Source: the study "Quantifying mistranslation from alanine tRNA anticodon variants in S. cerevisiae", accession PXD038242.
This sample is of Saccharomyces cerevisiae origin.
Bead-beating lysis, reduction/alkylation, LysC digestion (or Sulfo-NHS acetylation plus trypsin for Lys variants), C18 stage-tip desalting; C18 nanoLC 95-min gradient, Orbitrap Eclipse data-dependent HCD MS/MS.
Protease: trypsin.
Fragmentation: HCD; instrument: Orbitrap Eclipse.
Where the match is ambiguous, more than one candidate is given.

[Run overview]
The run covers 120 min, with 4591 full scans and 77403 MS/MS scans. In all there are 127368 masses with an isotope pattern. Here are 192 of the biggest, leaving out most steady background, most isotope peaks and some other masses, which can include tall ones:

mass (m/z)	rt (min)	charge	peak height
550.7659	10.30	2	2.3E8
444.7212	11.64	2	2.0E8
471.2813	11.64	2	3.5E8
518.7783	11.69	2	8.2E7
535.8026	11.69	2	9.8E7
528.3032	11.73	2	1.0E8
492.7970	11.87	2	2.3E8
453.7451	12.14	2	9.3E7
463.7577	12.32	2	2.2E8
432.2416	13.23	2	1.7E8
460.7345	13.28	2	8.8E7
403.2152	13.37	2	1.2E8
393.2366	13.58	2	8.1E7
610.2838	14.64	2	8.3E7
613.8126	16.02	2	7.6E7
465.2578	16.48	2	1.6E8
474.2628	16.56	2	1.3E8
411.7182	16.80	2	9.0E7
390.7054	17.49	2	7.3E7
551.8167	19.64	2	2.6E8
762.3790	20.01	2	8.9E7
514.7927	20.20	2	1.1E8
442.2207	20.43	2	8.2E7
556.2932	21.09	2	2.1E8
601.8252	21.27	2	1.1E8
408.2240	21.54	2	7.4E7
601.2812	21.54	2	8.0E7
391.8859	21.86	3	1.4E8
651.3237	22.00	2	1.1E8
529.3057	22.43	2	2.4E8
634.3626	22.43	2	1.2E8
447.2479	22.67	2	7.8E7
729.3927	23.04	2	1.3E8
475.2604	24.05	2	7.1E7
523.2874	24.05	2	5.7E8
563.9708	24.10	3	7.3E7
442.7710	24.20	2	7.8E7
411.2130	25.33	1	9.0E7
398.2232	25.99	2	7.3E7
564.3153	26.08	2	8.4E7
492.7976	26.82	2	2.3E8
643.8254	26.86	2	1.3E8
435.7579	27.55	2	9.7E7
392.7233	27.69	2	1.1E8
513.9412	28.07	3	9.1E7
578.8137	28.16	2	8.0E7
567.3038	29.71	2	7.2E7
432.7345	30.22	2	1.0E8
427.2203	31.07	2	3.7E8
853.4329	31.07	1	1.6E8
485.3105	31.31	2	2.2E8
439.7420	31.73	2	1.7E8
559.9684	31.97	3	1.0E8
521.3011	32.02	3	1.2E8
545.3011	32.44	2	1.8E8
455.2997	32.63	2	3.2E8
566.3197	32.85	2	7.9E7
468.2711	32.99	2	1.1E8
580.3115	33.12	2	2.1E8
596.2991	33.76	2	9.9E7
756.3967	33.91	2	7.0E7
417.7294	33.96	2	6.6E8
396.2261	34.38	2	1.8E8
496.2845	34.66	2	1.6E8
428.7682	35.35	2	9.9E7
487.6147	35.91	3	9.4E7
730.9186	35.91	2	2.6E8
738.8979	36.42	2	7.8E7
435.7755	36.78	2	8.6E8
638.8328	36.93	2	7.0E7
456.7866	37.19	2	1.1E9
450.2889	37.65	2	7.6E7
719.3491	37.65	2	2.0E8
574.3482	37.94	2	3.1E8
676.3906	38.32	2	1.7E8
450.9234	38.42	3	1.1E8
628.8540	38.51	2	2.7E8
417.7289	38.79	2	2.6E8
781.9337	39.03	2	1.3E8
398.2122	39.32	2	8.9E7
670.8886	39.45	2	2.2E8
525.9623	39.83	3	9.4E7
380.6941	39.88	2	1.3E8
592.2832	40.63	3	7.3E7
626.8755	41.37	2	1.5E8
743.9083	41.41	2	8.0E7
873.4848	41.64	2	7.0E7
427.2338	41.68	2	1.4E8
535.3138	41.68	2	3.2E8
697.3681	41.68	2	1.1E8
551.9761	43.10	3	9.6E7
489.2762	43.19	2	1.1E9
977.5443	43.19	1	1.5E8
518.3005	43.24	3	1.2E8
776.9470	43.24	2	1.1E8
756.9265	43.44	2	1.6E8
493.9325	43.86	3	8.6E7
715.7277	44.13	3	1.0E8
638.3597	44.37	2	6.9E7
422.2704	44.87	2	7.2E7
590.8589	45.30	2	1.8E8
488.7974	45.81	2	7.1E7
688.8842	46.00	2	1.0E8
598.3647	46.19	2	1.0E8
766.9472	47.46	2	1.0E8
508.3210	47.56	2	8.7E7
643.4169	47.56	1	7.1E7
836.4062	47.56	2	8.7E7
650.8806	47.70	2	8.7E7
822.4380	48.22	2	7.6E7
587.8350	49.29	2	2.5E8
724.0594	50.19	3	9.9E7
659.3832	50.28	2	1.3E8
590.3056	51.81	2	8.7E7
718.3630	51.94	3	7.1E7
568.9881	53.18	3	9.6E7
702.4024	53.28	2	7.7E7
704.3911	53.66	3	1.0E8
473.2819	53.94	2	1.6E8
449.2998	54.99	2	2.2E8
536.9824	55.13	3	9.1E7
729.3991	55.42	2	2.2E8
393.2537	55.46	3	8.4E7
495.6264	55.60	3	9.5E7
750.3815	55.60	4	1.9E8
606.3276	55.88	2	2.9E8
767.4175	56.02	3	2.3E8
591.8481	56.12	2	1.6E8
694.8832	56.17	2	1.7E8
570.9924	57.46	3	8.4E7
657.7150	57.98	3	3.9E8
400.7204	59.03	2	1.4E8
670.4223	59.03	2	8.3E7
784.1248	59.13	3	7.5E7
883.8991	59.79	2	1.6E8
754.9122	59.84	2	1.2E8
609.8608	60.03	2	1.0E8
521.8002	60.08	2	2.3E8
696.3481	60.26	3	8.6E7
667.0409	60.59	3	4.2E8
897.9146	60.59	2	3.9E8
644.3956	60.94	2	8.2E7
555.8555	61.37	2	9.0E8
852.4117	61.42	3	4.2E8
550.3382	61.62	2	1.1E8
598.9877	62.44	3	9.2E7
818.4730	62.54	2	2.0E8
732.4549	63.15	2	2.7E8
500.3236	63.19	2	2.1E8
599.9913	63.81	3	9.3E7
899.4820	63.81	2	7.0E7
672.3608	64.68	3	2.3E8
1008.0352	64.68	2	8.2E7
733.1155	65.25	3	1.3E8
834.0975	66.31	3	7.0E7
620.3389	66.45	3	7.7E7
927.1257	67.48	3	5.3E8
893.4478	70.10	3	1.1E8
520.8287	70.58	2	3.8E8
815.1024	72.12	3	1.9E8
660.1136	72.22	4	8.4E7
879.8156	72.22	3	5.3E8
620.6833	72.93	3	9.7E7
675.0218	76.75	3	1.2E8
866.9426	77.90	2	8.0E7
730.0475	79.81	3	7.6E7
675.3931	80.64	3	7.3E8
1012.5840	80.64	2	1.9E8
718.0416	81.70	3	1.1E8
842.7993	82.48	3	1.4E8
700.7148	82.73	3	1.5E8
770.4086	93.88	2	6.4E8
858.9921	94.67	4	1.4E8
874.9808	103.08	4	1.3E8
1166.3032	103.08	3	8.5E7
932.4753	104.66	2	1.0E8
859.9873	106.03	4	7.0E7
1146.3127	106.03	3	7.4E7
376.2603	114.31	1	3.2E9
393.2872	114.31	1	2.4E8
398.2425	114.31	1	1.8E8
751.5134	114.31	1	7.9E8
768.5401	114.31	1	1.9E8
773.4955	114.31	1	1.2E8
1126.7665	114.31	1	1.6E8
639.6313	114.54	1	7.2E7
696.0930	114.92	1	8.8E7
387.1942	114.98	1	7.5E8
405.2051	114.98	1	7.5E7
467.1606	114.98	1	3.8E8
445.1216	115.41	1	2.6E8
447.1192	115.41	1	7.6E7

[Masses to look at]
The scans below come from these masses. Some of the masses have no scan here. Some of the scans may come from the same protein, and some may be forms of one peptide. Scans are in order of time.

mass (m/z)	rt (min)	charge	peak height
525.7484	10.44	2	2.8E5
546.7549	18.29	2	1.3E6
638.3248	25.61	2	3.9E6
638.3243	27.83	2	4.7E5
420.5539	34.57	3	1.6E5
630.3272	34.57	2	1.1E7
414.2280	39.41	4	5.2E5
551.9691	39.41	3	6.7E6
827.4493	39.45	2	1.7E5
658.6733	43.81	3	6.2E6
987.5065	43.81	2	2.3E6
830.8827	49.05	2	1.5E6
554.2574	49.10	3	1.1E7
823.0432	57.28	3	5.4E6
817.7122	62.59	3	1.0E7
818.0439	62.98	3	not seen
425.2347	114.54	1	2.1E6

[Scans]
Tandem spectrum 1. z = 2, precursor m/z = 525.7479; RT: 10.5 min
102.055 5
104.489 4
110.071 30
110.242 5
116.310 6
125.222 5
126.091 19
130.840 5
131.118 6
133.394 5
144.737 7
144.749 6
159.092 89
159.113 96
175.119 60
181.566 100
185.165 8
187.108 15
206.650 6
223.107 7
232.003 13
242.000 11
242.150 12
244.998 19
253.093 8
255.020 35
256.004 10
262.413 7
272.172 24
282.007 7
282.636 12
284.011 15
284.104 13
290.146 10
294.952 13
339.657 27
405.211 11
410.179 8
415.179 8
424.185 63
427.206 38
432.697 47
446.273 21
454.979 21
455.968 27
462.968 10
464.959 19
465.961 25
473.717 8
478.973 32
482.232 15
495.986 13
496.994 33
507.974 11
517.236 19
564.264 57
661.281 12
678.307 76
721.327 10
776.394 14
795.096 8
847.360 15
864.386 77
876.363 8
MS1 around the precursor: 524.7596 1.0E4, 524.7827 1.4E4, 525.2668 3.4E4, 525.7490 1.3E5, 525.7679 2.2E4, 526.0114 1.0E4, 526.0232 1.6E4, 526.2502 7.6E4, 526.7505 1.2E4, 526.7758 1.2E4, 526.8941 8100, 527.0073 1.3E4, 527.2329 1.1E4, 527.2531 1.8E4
Assigned peaks: y1 175.119 | y2 290.146 | y3 427.206 | y4 564.264 | y4²⁺ 282.636 | y5 678.307 | y5²⁺ 339.657 | y6 864.386 | y6²⁺ 432.697 | y7²⁺ 482.232 | b2 187.108 | y3-NH3 410.179 | y5-NH3 661.281 | y6-NH3 847.360 | y6-NH3²⁺ 424.185 | y7-NH3²⁺ 473.717 | a2 159.113 | precursor-NH3²⁺ 517.236 | int(HD) 253.093 | Imm-H 110.071 | Imm-W 159.092
Suggested sequence: SVWNHHDR
Chance of being right: 99%
Protein: Acetyl-coenzyme A synthetase 2 (ACS2, P52910)

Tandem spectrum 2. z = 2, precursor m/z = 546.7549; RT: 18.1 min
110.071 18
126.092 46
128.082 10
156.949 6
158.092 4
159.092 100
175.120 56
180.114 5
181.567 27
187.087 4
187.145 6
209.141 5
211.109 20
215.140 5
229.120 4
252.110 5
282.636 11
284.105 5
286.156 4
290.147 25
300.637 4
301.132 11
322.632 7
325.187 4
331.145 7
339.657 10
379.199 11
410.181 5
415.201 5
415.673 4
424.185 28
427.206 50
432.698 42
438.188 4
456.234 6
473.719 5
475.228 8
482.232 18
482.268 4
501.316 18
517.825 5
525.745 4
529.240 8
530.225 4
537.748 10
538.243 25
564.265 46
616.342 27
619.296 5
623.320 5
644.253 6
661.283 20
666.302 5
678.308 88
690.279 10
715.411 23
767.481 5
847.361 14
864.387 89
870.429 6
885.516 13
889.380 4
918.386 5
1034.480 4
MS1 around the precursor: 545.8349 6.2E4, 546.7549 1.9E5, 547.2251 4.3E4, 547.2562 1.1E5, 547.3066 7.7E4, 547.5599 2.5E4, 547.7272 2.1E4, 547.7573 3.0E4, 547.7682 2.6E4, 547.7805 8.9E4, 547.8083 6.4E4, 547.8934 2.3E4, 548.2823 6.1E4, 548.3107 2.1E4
Relative to scan 1, the neutral mass is about 42.01 Da heavier. Recurring here: scan 1's y3, y4, y4²⁺, y5, y5²⁺, y6, y6²⁺ and y7²⁺. Moved by the same mass: scan 1's b2 to 229.120.
Assigned peaks: y1 175.120 | y2 290.147 | y3 427.206 | y4 564.265 | y4²⁺ 282.636 | y5 678.308 | y5²⁺ 339.657 | y6 864.387 | y6²⁺ 432.698 | y7²⁺ 482.232 | b2 229.120 | b3 415.201 | b4 529.240 | b5 666.302 | b7 918.386 | y1-NH3 158.092 | y3-NH3 410.181 | y5-NH3 661.283 | y5-NH3²⁺ 331.145 | y6-NH3 847.361 | y6-NH3²⁺ 424.185 | y7-NH3²⁺ 473.719 | b2-H2O 211.109 | precursor-H2O²⁺ 537.748 | precursor-NH3²⁺ 538.243 | int(NH) 252.110 | int(VW) 286.156 | int(WN) 301.132 | int(WNH) 438.188 | Imm-H 110.071 | Imm-W 159.092
Suggested sequence: [Acetyl]-SVWNHHDR
Chance of being right: 90%
Protein: Acetyl-coenzyme A synthetase 2 (ACS2, P52910)

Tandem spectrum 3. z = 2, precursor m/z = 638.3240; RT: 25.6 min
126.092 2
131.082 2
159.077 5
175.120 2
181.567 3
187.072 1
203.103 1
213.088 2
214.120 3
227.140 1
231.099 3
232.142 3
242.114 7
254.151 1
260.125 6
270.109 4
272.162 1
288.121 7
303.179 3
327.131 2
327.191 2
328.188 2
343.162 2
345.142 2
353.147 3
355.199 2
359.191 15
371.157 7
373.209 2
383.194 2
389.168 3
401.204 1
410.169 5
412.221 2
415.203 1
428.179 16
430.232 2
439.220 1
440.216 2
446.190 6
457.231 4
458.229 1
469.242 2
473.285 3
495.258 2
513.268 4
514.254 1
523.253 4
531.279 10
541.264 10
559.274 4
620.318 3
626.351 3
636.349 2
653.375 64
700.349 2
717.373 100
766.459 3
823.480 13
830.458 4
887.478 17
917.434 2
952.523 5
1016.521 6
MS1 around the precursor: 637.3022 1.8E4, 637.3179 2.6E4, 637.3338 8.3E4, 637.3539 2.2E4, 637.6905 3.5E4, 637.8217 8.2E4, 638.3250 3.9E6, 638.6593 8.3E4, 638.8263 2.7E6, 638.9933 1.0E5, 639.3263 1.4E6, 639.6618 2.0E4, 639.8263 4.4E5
Assigned peaks: y1 175.120 | y2 232.142 | y3 303.179 | y4 473.285 | y5 620.318 | y6 717.373 | y6²⁺ 359.191 | y7 830.458 | y8 887.478 | y9 1016.521 | b2 159.077 | b3 260.125 | b4 389.168 | b5 446.190 | b6 559.274 | y6-CH4SO 653.375 | y6-NH3 700.349 | y6-CH4SO²⁺ 327.191 | y7-CH4SO 766.459 | y8-CH4SO 823.480 | y9-CH4SO 952.523 | b3-H2O 242.114 | b4-H2O 371.157 | b5-H2O 428.179 | b6-H2O 541.264 | a2 131.082 | a6 531.279 | int(EG) 187.072 | int(TE-CO) 203.103 | int(TE-H2O) 213.088 | int(TE) 231.099 | int(GTE-H2O) 270.109 | int(GTE) 288.121 | int(GTEG) 345.142 | int(TEGI) 401.204 | int(PM[Oxidation]K[Acetyl]) 415.203 | Imm-K(ac)-NH3 126.092
Suggested sequence: TGTEGIPM[Oxidation]K[Acetyl]AGR
Chance of being right: 99%
Protein: Acetyl-coenzyme A synthetase 2 (ACS2, P52910)

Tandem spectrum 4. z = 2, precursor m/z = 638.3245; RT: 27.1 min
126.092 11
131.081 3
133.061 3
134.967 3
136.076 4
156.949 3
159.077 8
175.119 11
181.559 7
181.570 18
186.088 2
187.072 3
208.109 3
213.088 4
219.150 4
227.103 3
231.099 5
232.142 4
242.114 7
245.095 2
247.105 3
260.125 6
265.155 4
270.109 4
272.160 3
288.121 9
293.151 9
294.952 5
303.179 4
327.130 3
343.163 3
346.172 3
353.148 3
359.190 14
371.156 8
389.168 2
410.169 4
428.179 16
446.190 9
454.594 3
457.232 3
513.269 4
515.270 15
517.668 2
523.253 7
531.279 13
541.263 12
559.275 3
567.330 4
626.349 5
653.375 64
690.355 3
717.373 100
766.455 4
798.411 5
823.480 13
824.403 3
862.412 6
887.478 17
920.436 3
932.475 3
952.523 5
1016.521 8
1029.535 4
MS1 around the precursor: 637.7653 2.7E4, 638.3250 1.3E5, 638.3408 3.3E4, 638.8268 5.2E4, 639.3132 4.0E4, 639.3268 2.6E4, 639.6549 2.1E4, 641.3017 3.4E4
Same precursor as scan 3. Shared peaks include scan 3's b6, y1, y2, y3, y6, y6²⁺, y8 and y9.
Assigned peaks: y1 175.119 | y2 232.142 | y3 303.179 | y6 717.373 | y6²⁺ 359.190 | y8 887.478 | y9 1016.521 | b2 159.077 | b3 260.125 | b4 389.168 | b5 446.190 | b6 559.275 | y6-CH4SO 653.375 | y7-CH4SO 766.455 | y8-CH4SO 823.480 | y9-CH4SO 952.523 | b3-H2O 242.114 | b4-H2O 371.156 | b5-H2O 428.179 | b6-H2O 541.263 | a2 131.081 | a6 531.279 | int(EG) 187.072 | int(TE-H2O) 213.088 | int(TE) 231.099 | int(PM[Oxidation]) 245.095 | int(GTE-H2O) 270.109 | int(GTE) 288.121 | Imm-K(ac)-NH3 126.092
Suggested sequence: TGTEGIPM[Oxidation]K[Acetyl]AGR
Chance of being right: 99%
Protein: Acetyl-coenzyme A synthetase 2 (ACS2, P52910)

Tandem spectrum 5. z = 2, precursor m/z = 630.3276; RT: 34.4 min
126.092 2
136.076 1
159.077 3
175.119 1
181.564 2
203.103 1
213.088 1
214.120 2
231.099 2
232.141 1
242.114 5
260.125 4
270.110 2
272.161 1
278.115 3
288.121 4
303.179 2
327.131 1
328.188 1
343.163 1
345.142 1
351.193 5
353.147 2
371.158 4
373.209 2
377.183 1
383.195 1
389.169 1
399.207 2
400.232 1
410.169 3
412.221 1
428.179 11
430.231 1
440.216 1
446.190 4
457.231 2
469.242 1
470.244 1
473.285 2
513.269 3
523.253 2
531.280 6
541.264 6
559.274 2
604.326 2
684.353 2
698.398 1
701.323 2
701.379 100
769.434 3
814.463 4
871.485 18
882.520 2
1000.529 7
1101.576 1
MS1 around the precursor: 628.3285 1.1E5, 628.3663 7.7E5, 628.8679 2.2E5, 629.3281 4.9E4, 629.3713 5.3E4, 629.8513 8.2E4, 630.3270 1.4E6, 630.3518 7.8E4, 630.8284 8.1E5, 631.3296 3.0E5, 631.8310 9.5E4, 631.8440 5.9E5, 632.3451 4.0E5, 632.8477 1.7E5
Relative to scan 3, the neutral mass is about 15.99 Da lighter. The peaks in common include that scan's b3, b4, b5, b6, y1, y2, y3 and y4. Moved by the same mass, divided by the ion's charge: that scan's y5 to 604.326, y6 to 701.379, y6²⁺ to 351.193, y7 to 814.463, y8 to 871.485.
Assigned peaks: y1 175.119 | y2 232.141 | y3 303.179 | y4 473.285 | y5 604.326 | y6 701.379 | y6²⁺ 351.193 | y7 814.463 | y8 871.485 | y9 1000.529 | y10 1101.576 | b2 159.077 | b3 260.125 | b4 389.169 | b5 446.190 | b6 559.274 | y6-NH3 684.353 | b3-H2O 242.114 | b4-H2O 371.158 | b5-H2O 428.179 | b6-H2O 541.264 | a6 531.280 | int(TE-CO) 203.103 | int(TE-H2O) 213.088 | int(TE) 231.099 | int(GTE-H2O) 270.110 | int(GTE) 288.121 | int(GTEG) 345.142 | int(PMK[Acetyl]) 399.207 | int(PMK[Acetyl]A) 470.244 | Imm-K(ac)-NH3 126.092
Suggested sequence: TGTEGIPMK[Acetyl]AGR
Chance of being right: 99%
Protein: Acetyl-coenzyme A synthetase 2 (ACS2, P52910)

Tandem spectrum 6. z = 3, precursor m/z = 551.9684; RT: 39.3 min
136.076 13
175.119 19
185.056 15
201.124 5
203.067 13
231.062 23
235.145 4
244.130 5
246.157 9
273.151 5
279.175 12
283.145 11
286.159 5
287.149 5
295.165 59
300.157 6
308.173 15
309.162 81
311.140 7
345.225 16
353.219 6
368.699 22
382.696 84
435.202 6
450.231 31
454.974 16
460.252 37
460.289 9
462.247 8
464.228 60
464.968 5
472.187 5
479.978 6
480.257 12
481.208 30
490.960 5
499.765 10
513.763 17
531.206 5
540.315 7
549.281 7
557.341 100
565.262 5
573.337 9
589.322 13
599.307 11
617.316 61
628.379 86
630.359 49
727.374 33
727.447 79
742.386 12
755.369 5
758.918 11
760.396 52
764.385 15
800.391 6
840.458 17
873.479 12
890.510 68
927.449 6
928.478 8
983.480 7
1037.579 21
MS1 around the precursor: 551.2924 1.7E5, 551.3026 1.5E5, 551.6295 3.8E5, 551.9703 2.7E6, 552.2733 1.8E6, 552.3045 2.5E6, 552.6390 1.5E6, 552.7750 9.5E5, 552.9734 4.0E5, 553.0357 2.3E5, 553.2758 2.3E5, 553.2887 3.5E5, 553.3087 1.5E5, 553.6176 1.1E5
Assigned peaks: y1 175.119 | y4 460.289 | y5 557.341 | y5²⁺ 279.175 | y6 628.379 | y7 727.447 | y8 890.510 | y9 1037.579 | y13²⁺ 758.918 | b2 308.173 | b4 480.257 | b5 617.316 | b5²⁺ 309.162 | b6 764.385 | b6²⁺ 382.696 | b7 927.449 | b7²⁺ 464.228 | b8²⁺ 513.763 | b9²⁺ 549.281 | y5-NH3 540.315 | y8-NH3 873.479 | b4-H2O 462.247 | b5-H2O 599.307 | b5-H2O²⁺ 300.157 | a5 589.322 | int(FY-CO) 283.145 | int(FY) 311.140 | Imm-Y 136.076
Suggested sequence: HK[Acetyl]ATHFYVAPTALR
Chance of being right: 98%
Protein: Acetyl-coenzyme A synthetase 2 (ACS2, P52910)

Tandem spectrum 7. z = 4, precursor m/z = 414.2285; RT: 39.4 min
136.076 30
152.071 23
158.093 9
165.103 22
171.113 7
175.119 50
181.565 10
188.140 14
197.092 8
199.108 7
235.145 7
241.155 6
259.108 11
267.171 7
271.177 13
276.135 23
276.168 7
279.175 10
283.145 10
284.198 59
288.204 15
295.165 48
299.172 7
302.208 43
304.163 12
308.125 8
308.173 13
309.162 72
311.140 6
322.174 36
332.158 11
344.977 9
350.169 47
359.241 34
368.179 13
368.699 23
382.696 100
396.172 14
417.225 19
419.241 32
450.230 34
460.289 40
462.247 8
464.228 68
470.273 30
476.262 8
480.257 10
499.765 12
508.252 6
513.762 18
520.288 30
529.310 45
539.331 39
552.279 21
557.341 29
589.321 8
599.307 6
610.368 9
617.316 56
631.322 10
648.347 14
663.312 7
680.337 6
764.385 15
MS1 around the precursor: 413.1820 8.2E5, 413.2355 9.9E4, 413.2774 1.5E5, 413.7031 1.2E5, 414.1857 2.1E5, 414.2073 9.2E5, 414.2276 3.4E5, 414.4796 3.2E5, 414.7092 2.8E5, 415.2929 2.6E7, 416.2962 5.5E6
Same neutral mass as scan 6, at another charge and at about the same time. The peaks in common include that scan's b6, b6²⁺, b7²⁺, b8²⁺, y1, y4, y5 and y5²⁺.
Assigned peaks: y1 175.119 | y2 288.204 | y3 359.241 | y4 460.289 | y5 557.341 | y5²⁺ 279.175 | b2 308.173 | b4 480.257 | b5 617.316 | b5²⁺ 309.162 | b6 764.385 | b6²⁺ 382.696 | b7²⁺ 464.228 | b8²⁺ 513.762 | y1-NH3 158.093 | y2-NH3 271.177 | y5-H2O 539.331 | y6-H2O 610.368 | b4-H2O 462.247 | b5-H2O 599.307 | a5 589.321 | int(VA) 171.113 | int(PT) 199.108 | int(FY-CO) 283.145 | int(FY) 311.140 | Imm-Y 136.076
Suggested sequence: HK[Acetyl]ATHFYVAPTALR
Chance of being right: 95%
Alternatives: [Acetyl]-HKATHFYVAPTALR, probability 5%
Protein: Acetyl-coenzyme A synthetase 2 (ACS2, P52910)

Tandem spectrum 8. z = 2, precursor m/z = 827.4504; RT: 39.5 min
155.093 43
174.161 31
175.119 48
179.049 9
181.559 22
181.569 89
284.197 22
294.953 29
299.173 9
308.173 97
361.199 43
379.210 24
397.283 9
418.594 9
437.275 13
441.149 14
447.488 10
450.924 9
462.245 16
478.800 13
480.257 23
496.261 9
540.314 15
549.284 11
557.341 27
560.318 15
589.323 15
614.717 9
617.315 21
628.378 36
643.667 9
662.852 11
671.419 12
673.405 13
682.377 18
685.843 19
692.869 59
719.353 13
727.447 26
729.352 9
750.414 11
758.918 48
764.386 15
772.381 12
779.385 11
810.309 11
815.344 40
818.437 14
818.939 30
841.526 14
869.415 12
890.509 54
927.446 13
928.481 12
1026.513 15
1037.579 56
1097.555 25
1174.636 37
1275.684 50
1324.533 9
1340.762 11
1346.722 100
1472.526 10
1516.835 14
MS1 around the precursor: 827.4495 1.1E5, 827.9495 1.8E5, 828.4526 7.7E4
The same neutral mass as scan 7, in a different charge state and at about the same time. Recurring here: that scan's b2, b4, b5, b6, y1 and y5.
Assigned peaks: y1 175.119 | y5 557.341 | y6 628.378 | y7 727.447 | y8 890.509 | y9 1037.579 | y10 1174.636 | y11 1275.684 | y12 1346.722 | y13 1516.835 | y13²⁺ 758.918 | b2 308.173 | b3 379.210 | b4 480.257 | b5 617.315 | b6 764.386 | b7 927.446 | b8 1026.513 | b9 1097.555 | b9²⁺ 549.284 | y5-NH3 540.314 | b3-H2O 361.199 | b4-H2O 462.245 | a5 589.323 | precursor-H2O²⁺ 818.437 | precursor-NH3²⁺ 818.939
Suggested sequence: HK[Acetyl]ATHFYVAPTALR
Chance of being right: 99%
Protein: Acetyl-coenzyme A synthetase 2 (ACS2, P52910)

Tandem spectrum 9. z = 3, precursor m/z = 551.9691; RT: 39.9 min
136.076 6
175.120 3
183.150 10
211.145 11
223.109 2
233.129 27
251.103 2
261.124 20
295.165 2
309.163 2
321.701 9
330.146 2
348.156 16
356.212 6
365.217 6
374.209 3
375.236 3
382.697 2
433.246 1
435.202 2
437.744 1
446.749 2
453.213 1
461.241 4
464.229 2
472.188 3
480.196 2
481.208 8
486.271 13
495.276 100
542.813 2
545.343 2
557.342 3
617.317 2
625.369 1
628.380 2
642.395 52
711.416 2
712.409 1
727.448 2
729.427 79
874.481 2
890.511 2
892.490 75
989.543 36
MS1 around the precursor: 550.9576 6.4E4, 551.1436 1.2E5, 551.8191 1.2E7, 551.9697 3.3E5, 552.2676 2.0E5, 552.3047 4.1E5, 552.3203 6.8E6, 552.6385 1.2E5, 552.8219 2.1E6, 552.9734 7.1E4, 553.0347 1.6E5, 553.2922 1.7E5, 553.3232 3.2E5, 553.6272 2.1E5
The same neutral mass as scan 7, in a different charge state. The peaks in common include scan 7's b5, b5²⁺, b6²⁺, b7²⁺, y1 and y5.
Assigned peaks: y1 175.120 | y5 557.342 | y6 628.380 | y7 727.448 | y8 890.511 | b5 617.317 | b5²⁺ 309.163 | b6²⁺ 382.697 | b7²⁺ 464.229 | Imm-Y 136.076
Suggested sequence: HK[Acetyl]ATHFYVAPTALR
Chance of being right: 85%
Protein: Acetyl-coenzyme A synthetase 2 (ACS2, P52910)

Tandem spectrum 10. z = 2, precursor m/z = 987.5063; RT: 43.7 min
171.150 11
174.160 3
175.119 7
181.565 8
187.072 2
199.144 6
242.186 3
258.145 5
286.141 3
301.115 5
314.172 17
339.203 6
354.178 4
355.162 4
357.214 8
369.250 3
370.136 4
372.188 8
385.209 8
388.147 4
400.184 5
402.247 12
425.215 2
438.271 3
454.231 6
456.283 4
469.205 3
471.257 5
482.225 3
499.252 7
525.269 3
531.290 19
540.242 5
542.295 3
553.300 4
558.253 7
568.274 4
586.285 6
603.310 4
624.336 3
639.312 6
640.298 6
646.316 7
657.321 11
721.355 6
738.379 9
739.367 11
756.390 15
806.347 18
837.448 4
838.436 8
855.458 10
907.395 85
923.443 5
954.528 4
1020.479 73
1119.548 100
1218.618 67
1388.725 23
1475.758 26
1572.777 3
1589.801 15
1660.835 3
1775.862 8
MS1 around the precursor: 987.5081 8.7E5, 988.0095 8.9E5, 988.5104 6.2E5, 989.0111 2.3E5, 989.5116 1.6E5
Assigned peaks: y1 175.119 | y3 402.247 | y4 531.290 | y5 646.316 | y6 806.347 | y7 907.395 | y8 1020.479 | y9 1119.548 | y10 1218.618 | y11 1388.725 | y12 1475.758 | y12²⁺ 738.379 | y13 1589.801 | y14 1660.835 | y15 1775.862 | b2 199.144 | b3 314.172 | b4 385.209 | b5 499.252 | b6 586.285 | b7 756.390 | b8 855.458 | b9 954.528 | b5-NH3 482.225 | b6-H2O 568.274 | b7-NH3 739.367 | b8-H2O 837.448 | b8-NH3 838.436 | a2 171.150 | a4 357.214 | a5 471.257 | int(DA) 187.072 | int(SK[Acetyl]) 258.145 | int(VDA) 286.141 | int(DAN) 301.115 | int(NSK[Acetyl]-H2O) 354.178 | int(K[Acetyl]VV) 369.250 | int(NSK[Acetyl]) 372.188 | int(DANS) 388.147 | int(VDAN) 400.184 | int(SK[Acetyl]VV) 456.283
Suggested sequence: VVDANSK[Acetyl]VVITC[Carbamidomethyl]DEGK[Acetyl]R
Chance of being right: 90%
Protein: Acetyl-coenzyme A synthetase 2 (ACS2, P52910)

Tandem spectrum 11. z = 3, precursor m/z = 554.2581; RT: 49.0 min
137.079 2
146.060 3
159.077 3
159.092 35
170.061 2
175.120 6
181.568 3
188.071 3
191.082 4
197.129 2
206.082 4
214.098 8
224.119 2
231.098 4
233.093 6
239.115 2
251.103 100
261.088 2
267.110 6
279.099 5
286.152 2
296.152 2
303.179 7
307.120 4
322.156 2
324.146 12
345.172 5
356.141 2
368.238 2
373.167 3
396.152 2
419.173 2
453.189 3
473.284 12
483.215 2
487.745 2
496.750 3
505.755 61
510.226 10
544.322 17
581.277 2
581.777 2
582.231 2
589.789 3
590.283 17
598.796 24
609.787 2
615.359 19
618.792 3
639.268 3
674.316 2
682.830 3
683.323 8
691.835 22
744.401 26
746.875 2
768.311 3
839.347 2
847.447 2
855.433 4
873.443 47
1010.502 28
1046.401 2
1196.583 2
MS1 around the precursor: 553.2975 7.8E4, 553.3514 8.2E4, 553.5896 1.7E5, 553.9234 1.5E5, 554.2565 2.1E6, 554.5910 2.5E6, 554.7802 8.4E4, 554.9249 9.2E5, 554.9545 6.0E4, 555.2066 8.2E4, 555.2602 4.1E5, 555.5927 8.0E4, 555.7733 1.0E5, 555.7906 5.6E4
Assigned peaks: y1 175.120 | y2 303.179 | y3 473.284 | y4 544.322 | y5 615.359 | y6 744.401 | y7 873.443 | y8 1010.502 | y8²⁺ 505.755 | y9 1196.583 | y9²⁺ 598.796 | y10²⁺ 691.835 | b2 279.099 | b7 1046.401 | y2-NH3 286.152 | y7-H2O 855.433 | y8-H2O²⁺ 496.750 | y9-H2O²⁺ 589.789 | y9-NH3²⁺ 590.283 | y10-H2O²⁺ 682.830 | y10-NH3²⁺ 683.323 | b2-H2O 261.088 | a2 251.103 | int(HE-CO) 239.115 | int(HE) 267.110 | int(WH-CO) 296.152 | int(WH) 324.146 | int(WW-CO) 345.172 | int(WW) 373.167 | int(HEE) 396.152 | int(WHE) 453.189 | int(WWH) 510.226 | int(WHEE) 582.231 | int(WWHE) 639.268 | Imm-W 159.092
Suggested sequence: DYWWHEEAAK[Acetyl]QR
Chance of being right: 99%
Protein: Acetyl-coenzyme A synthetase 2 (ACS2, P52910)

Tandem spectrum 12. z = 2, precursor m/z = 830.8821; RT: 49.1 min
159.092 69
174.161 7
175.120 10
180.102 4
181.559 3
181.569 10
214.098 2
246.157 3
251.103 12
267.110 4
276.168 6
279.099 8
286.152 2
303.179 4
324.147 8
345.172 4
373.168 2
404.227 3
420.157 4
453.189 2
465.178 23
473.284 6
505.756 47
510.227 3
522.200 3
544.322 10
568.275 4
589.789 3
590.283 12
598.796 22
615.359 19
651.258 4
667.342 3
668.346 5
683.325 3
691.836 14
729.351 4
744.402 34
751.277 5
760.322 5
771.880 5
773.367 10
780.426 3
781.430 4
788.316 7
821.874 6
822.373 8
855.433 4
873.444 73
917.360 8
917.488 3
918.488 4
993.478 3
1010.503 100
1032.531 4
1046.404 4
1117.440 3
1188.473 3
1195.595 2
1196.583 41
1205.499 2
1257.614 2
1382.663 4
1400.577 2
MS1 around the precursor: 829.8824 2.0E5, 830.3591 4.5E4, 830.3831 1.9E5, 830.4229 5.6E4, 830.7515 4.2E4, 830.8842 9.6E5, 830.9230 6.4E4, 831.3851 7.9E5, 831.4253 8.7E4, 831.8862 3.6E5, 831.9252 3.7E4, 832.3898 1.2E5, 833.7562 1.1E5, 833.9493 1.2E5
The same neutral mass as scan 11, at another charge and at about the same time. The peaks in common include scan 11's y5, y6, y7, y8, y8²⁺, y9, y9²⁺ and y10²⁺.
Assigned peaks: y1 175.120 | y2 303.179 | y3 473.284 | y4 544.322 | y5 615.359 | y6 744.402 | y7 873.444 | y8 1010.503 | y8²⁺ 505.756 | y9 1196.583 | y9²⁺ 598.796 | y10 1382.663 | y10²⁺ 691.836 | y11²⁺ 773.367 | b2 279.099 | b3 465.178 | b4 651.258 | b5 788.316 | b6 917.360 | b7 1046.404 | b8 1117.440 | b9 1188.473 | y2-NH3 286.152 | y7-H2O 855.433 | y8-NH3 993.478 | y9-H2O²⁺ 589.789 | y9-NH3²⁺ 590.283 | y10-NH3²⁺ 683.325 | a2 251.103 | a5 760.322 | precursor-H2O²⁺ 821.874 | precursor-NH3²⁺ 822.373 | int(HE) 267.110 | int(WH) 324.147 | int(WW-CO) 345.172 | int(WW) 373.168 | int(WHE) 453.189 | int(WWH) 510.227 | Imm-W 159.092
Suggested sequence: DYWWHEEAAK[Acetyl]QR
Chance of being right: 99%
Protein: Acetyl-coenzyme A synthetase 2 (ACS2, P52910)

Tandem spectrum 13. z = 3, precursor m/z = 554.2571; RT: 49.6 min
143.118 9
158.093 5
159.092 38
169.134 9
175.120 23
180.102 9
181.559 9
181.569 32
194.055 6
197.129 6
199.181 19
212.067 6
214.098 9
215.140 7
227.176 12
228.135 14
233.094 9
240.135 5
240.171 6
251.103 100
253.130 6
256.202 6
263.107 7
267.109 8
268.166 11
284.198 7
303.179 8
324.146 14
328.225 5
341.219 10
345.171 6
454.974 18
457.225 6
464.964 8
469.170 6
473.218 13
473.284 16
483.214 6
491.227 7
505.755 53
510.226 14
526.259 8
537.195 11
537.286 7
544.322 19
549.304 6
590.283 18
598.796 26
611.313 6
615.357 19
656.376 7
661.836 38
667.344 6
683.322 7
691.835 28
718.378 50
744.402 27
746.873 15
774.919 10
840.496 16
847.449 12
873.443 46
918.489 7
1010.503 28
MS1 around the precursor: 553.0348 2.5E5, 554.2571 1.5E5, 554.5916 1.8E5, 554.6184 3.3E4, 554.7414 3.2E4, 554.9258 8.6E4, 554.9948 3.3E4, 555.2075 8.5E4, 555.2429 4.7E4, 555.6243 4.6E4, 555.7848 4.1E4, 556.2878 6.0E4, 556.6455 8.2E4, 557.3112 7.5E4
The same neutral mass as scan 12, at another charge and at about the same time. Recurring here: that scan's y4, y5, y6, y7, y8, y8²⁺, y9²⁺ and y10²⁺.
Assigned peaks: y1 175.120 | y2 303.179 | y3 473.284 | y4 544.322 | y5 615.357 | y6 744.402 | y7 873.443 | y8 1010.503 | y8²⁺ 505.755 | y9²⁺ 598.796 | y10²⁺ 691.835 | y1-NH3 158.093 | y9-NH3²⁺ 590.283 | y10-NH3²⁺ 683.322 | a2 251.103 | int(HE) 267.109 | int(WH) 324.146 | int(WWH) 510.226 | Imm-K(ac) 143.118 | Imm-W 159.092
Suggested sequence: DYWWHEEAAK[Acetyl]QR
Chance of being right: 99%
Protein: Acetyl-coenzyme A synthetase 2 (ACS2, P52910)

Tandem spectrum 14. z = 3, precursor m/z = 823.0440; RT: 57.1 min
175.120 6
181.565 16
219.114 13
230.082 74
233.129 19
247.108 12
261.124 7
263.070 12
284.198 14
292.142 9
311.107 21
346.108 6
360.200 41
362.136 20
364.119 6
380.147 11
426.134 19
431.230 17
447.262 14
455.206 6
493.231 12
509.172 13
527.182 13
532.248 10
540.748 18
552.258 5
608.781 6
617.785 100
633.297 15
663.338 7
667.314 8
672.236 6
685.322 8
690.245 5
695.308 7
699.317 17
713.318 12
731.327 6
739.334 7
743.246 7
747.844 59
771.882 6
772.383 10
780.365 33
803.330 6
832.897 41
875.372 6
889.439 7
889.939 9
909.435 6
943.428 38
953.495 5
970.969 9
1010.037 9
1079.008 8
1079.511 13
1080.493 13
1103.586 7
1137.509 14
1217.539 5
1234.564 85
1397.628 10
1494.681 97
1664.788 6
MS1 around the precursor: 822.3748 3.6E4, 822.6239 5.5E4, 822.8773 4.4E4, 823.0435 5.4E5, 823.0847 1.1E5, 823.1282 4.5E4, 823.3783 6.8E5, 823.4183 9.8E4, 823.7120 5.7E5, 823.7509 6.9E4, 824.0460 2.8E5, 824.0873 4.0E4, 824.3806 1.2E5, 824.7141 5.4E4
Assigned peaks: y1 175.120 | y4 360.200 | y6 532.248 | y7 633.297 | y8 780.365 | y9 943.428 | y10 1080.493 | y10²⁺ 540.748 | y11 1137.509 | y12 1234.564 | y12²⁺ 617.785 | y13 1397.628 | y13²⁺ 699.317 | y14 1494.681 | y14²⁺ 747.844 | y15 1664.788 | y15²⁺ 832.897 | y16²⁺ 889.439 | y17²⁺ 970.969 | y19²⁺ 1079.008 | b2 311.107 | b3 426.134 | b4 527.182 | b5 690.245 | b6 803.330 | y12-NH3 1217.539 | y12-H2O²⁺ 608.781 | y14-NH3²⁺ 739.334 | b2-CH4SO 247.108 | b3-CH4SO 362.136 | b4-H2O 509.172 | b5-H2O 672.236 | b7-CH4SO 909.435 | int(PY-CO) 233.129 | int(PY) 261.124 | int(M[Oxidation]D) 263.070 | int(LK[Acetyl]) 284.198 | int(PGH) 292.142 | int(M[Oxidation]DT-H2O) 346.108 | int(M[Oxidation]DT) 364.119 | int(DTY) 380.147 | int(K[Acetyl]PY) 431.230 | int(YLK[Acetyl]) 447.262 | int(YPGH) 455.206 | int(DTYL) 493.231 | int(PYPGH) 552.258 | y16²⁺ isotope 889.939 | y19²⁺ isotope 1079.511
Suggested sequence: YM[Oxidation]DTYLK[Acetyl]PYPGHYFTGDGAGR
Chance of being right: 99%
Protein: Acetyl-coenzyme A synthetase 2 (ACS2, P52910)

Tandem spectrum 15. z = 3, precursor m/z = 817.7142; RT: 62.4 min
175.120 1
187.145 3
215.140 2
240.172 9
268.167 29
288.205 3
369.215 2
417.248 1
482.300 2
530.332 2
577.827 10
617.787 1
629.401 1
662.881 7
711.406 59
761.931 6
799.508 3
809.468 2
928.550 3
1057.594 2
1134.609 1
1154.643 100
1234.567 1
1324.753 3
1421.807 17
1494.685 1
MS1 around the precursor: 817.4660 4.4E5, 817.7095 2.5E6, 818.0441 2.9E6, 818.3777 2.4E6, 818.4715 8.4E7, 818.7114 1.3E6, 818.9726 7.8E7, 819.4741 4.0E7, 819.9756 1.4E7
Assigned peaks: y1 175.120 | y12 1234.567 | y12²⁺ 617.787 | y14 1494.685
Suggested sequence: YMDTYLK[Acetyl]PYPGHYFTGDGAGR
Chance of being right: 35%
Alternatives: [Acetyl]-YMDTYLKPYPGHYFTGDGAGR, probability 20%
Protein: Acetyl-coenzyme A synthetase 2 (ACS2, P52910), if the peptide is right

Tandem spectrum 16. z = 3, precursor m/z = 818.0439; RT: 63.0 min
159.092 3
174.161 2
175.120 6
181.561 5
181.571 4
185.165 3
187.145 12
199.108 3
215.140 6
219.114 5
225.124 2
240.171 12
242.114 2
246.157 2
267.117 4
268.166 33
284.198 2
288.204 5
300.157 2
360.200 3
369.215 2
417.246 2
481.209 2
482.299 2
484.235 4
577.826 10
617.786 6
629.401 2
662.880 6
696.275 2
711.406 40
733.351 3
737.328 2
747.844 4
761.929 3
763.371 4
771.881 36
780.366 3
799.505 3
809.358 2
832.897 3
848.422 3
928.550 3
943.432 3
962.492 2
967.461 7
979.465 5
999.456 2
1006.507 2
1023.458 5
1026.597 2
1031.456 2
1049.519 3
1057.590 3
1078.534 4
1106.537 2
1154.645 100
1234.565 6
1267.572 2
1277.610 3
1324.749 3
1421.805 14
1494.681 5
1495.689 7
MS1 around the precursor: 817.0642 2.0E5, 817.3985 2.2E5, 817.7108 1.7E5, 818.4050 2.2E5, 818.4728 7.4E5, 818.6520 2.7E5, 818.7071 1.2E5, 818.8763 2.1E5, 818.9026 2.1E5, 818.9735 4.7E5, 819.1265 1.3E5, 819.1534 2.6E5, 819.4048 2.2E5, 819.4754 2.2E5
Assigned peaks: y1 175.120 | y4 360.200 | y8 780.366 | y9 943.432 | y12 1234.565 | y12²⁺ 617.786 | y14 1494.681 | y14²⁺ 747.844 | y15²⁺ 832.897 | a2 267.117 | y14 isotope 1495.689
Suggested sequence: YMDTYLK[Acetyl]PYPGHYFTGDGAGR at M+1
Chance of being right: 80%
Protein: Acetyl-coenzyme A synthetase 2 (ACS2, P52910), if the peptide is right

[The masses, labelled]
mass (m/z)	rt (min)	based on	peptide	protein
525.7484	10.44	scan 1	SVWNHHDR	ACS2
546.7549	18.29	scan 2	[Acetyl]-SVWNHHDR	ACS2
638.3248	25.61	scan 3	TGTEGIPM[Oxidation]K[Acetyl]AGR	ACS2
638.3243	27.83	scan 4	TGTEGIPM[Oxidation]K[Acetyl]AGR	ACS2
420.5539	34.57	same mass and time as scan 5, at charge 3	TGTEGIPMK[Acetyl]AGR	ACS2
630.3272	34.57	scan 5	TGTEGIPMK[Acetyl]AGR	ACS2
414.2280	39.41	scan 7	HK[Acetyl]ATHFYVAPTALR (site uncertain)	ACS2
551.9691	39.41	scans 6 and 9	HK[Acetyl]ATHFYVAPTALR	ACS2
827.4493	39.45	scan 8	HK[Acetyl]ATHFYVAPTALR	ACS2
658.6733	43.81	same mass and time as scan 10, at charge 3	VVDANSK[Acetyl]VVITC[Carbamidomethyl]DEGK[Acetyl]R	ACS2
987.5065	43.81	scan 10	VVDANSK[Acetyl]VVITC[Carbamidomethyl]DEGK[Acetyl]R	ACS2
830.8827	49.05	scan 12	DYWWHEEAAK[Acetyl]QR	ACS2
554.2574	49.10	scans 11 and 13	DYWWHEEAAK[Acetyl]QR	ACS2
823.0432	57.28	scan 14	YM[Oxidation]DTYLK[Acetyl]PYPGHYFTGDGAGR	ACS2
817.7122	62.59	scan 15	YMDTYLK[Acetyl]PYPGHYFTGDGAGR (only a guess)	ACS2, if the peptide is right
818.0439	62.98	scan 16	YMDTYLK[Acetyl]PYPGHYFTGDGAGR at M+1 (uncertain)	ACS2, if the peptide is right
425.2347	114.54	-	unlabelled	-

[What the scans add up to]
- Scans 1, 2, 3, 4, 5, 6, 7, 8, 9, 10, 11, 12, 13 and 14: 6 peptides of Acetyl-coenzyme A synthetase 2 (ACS2, P52910). These scans cover residues 190-206, 236-259, 363-376 and 492-520 of its 683 residues. Scans 15 and 16 may belong here too.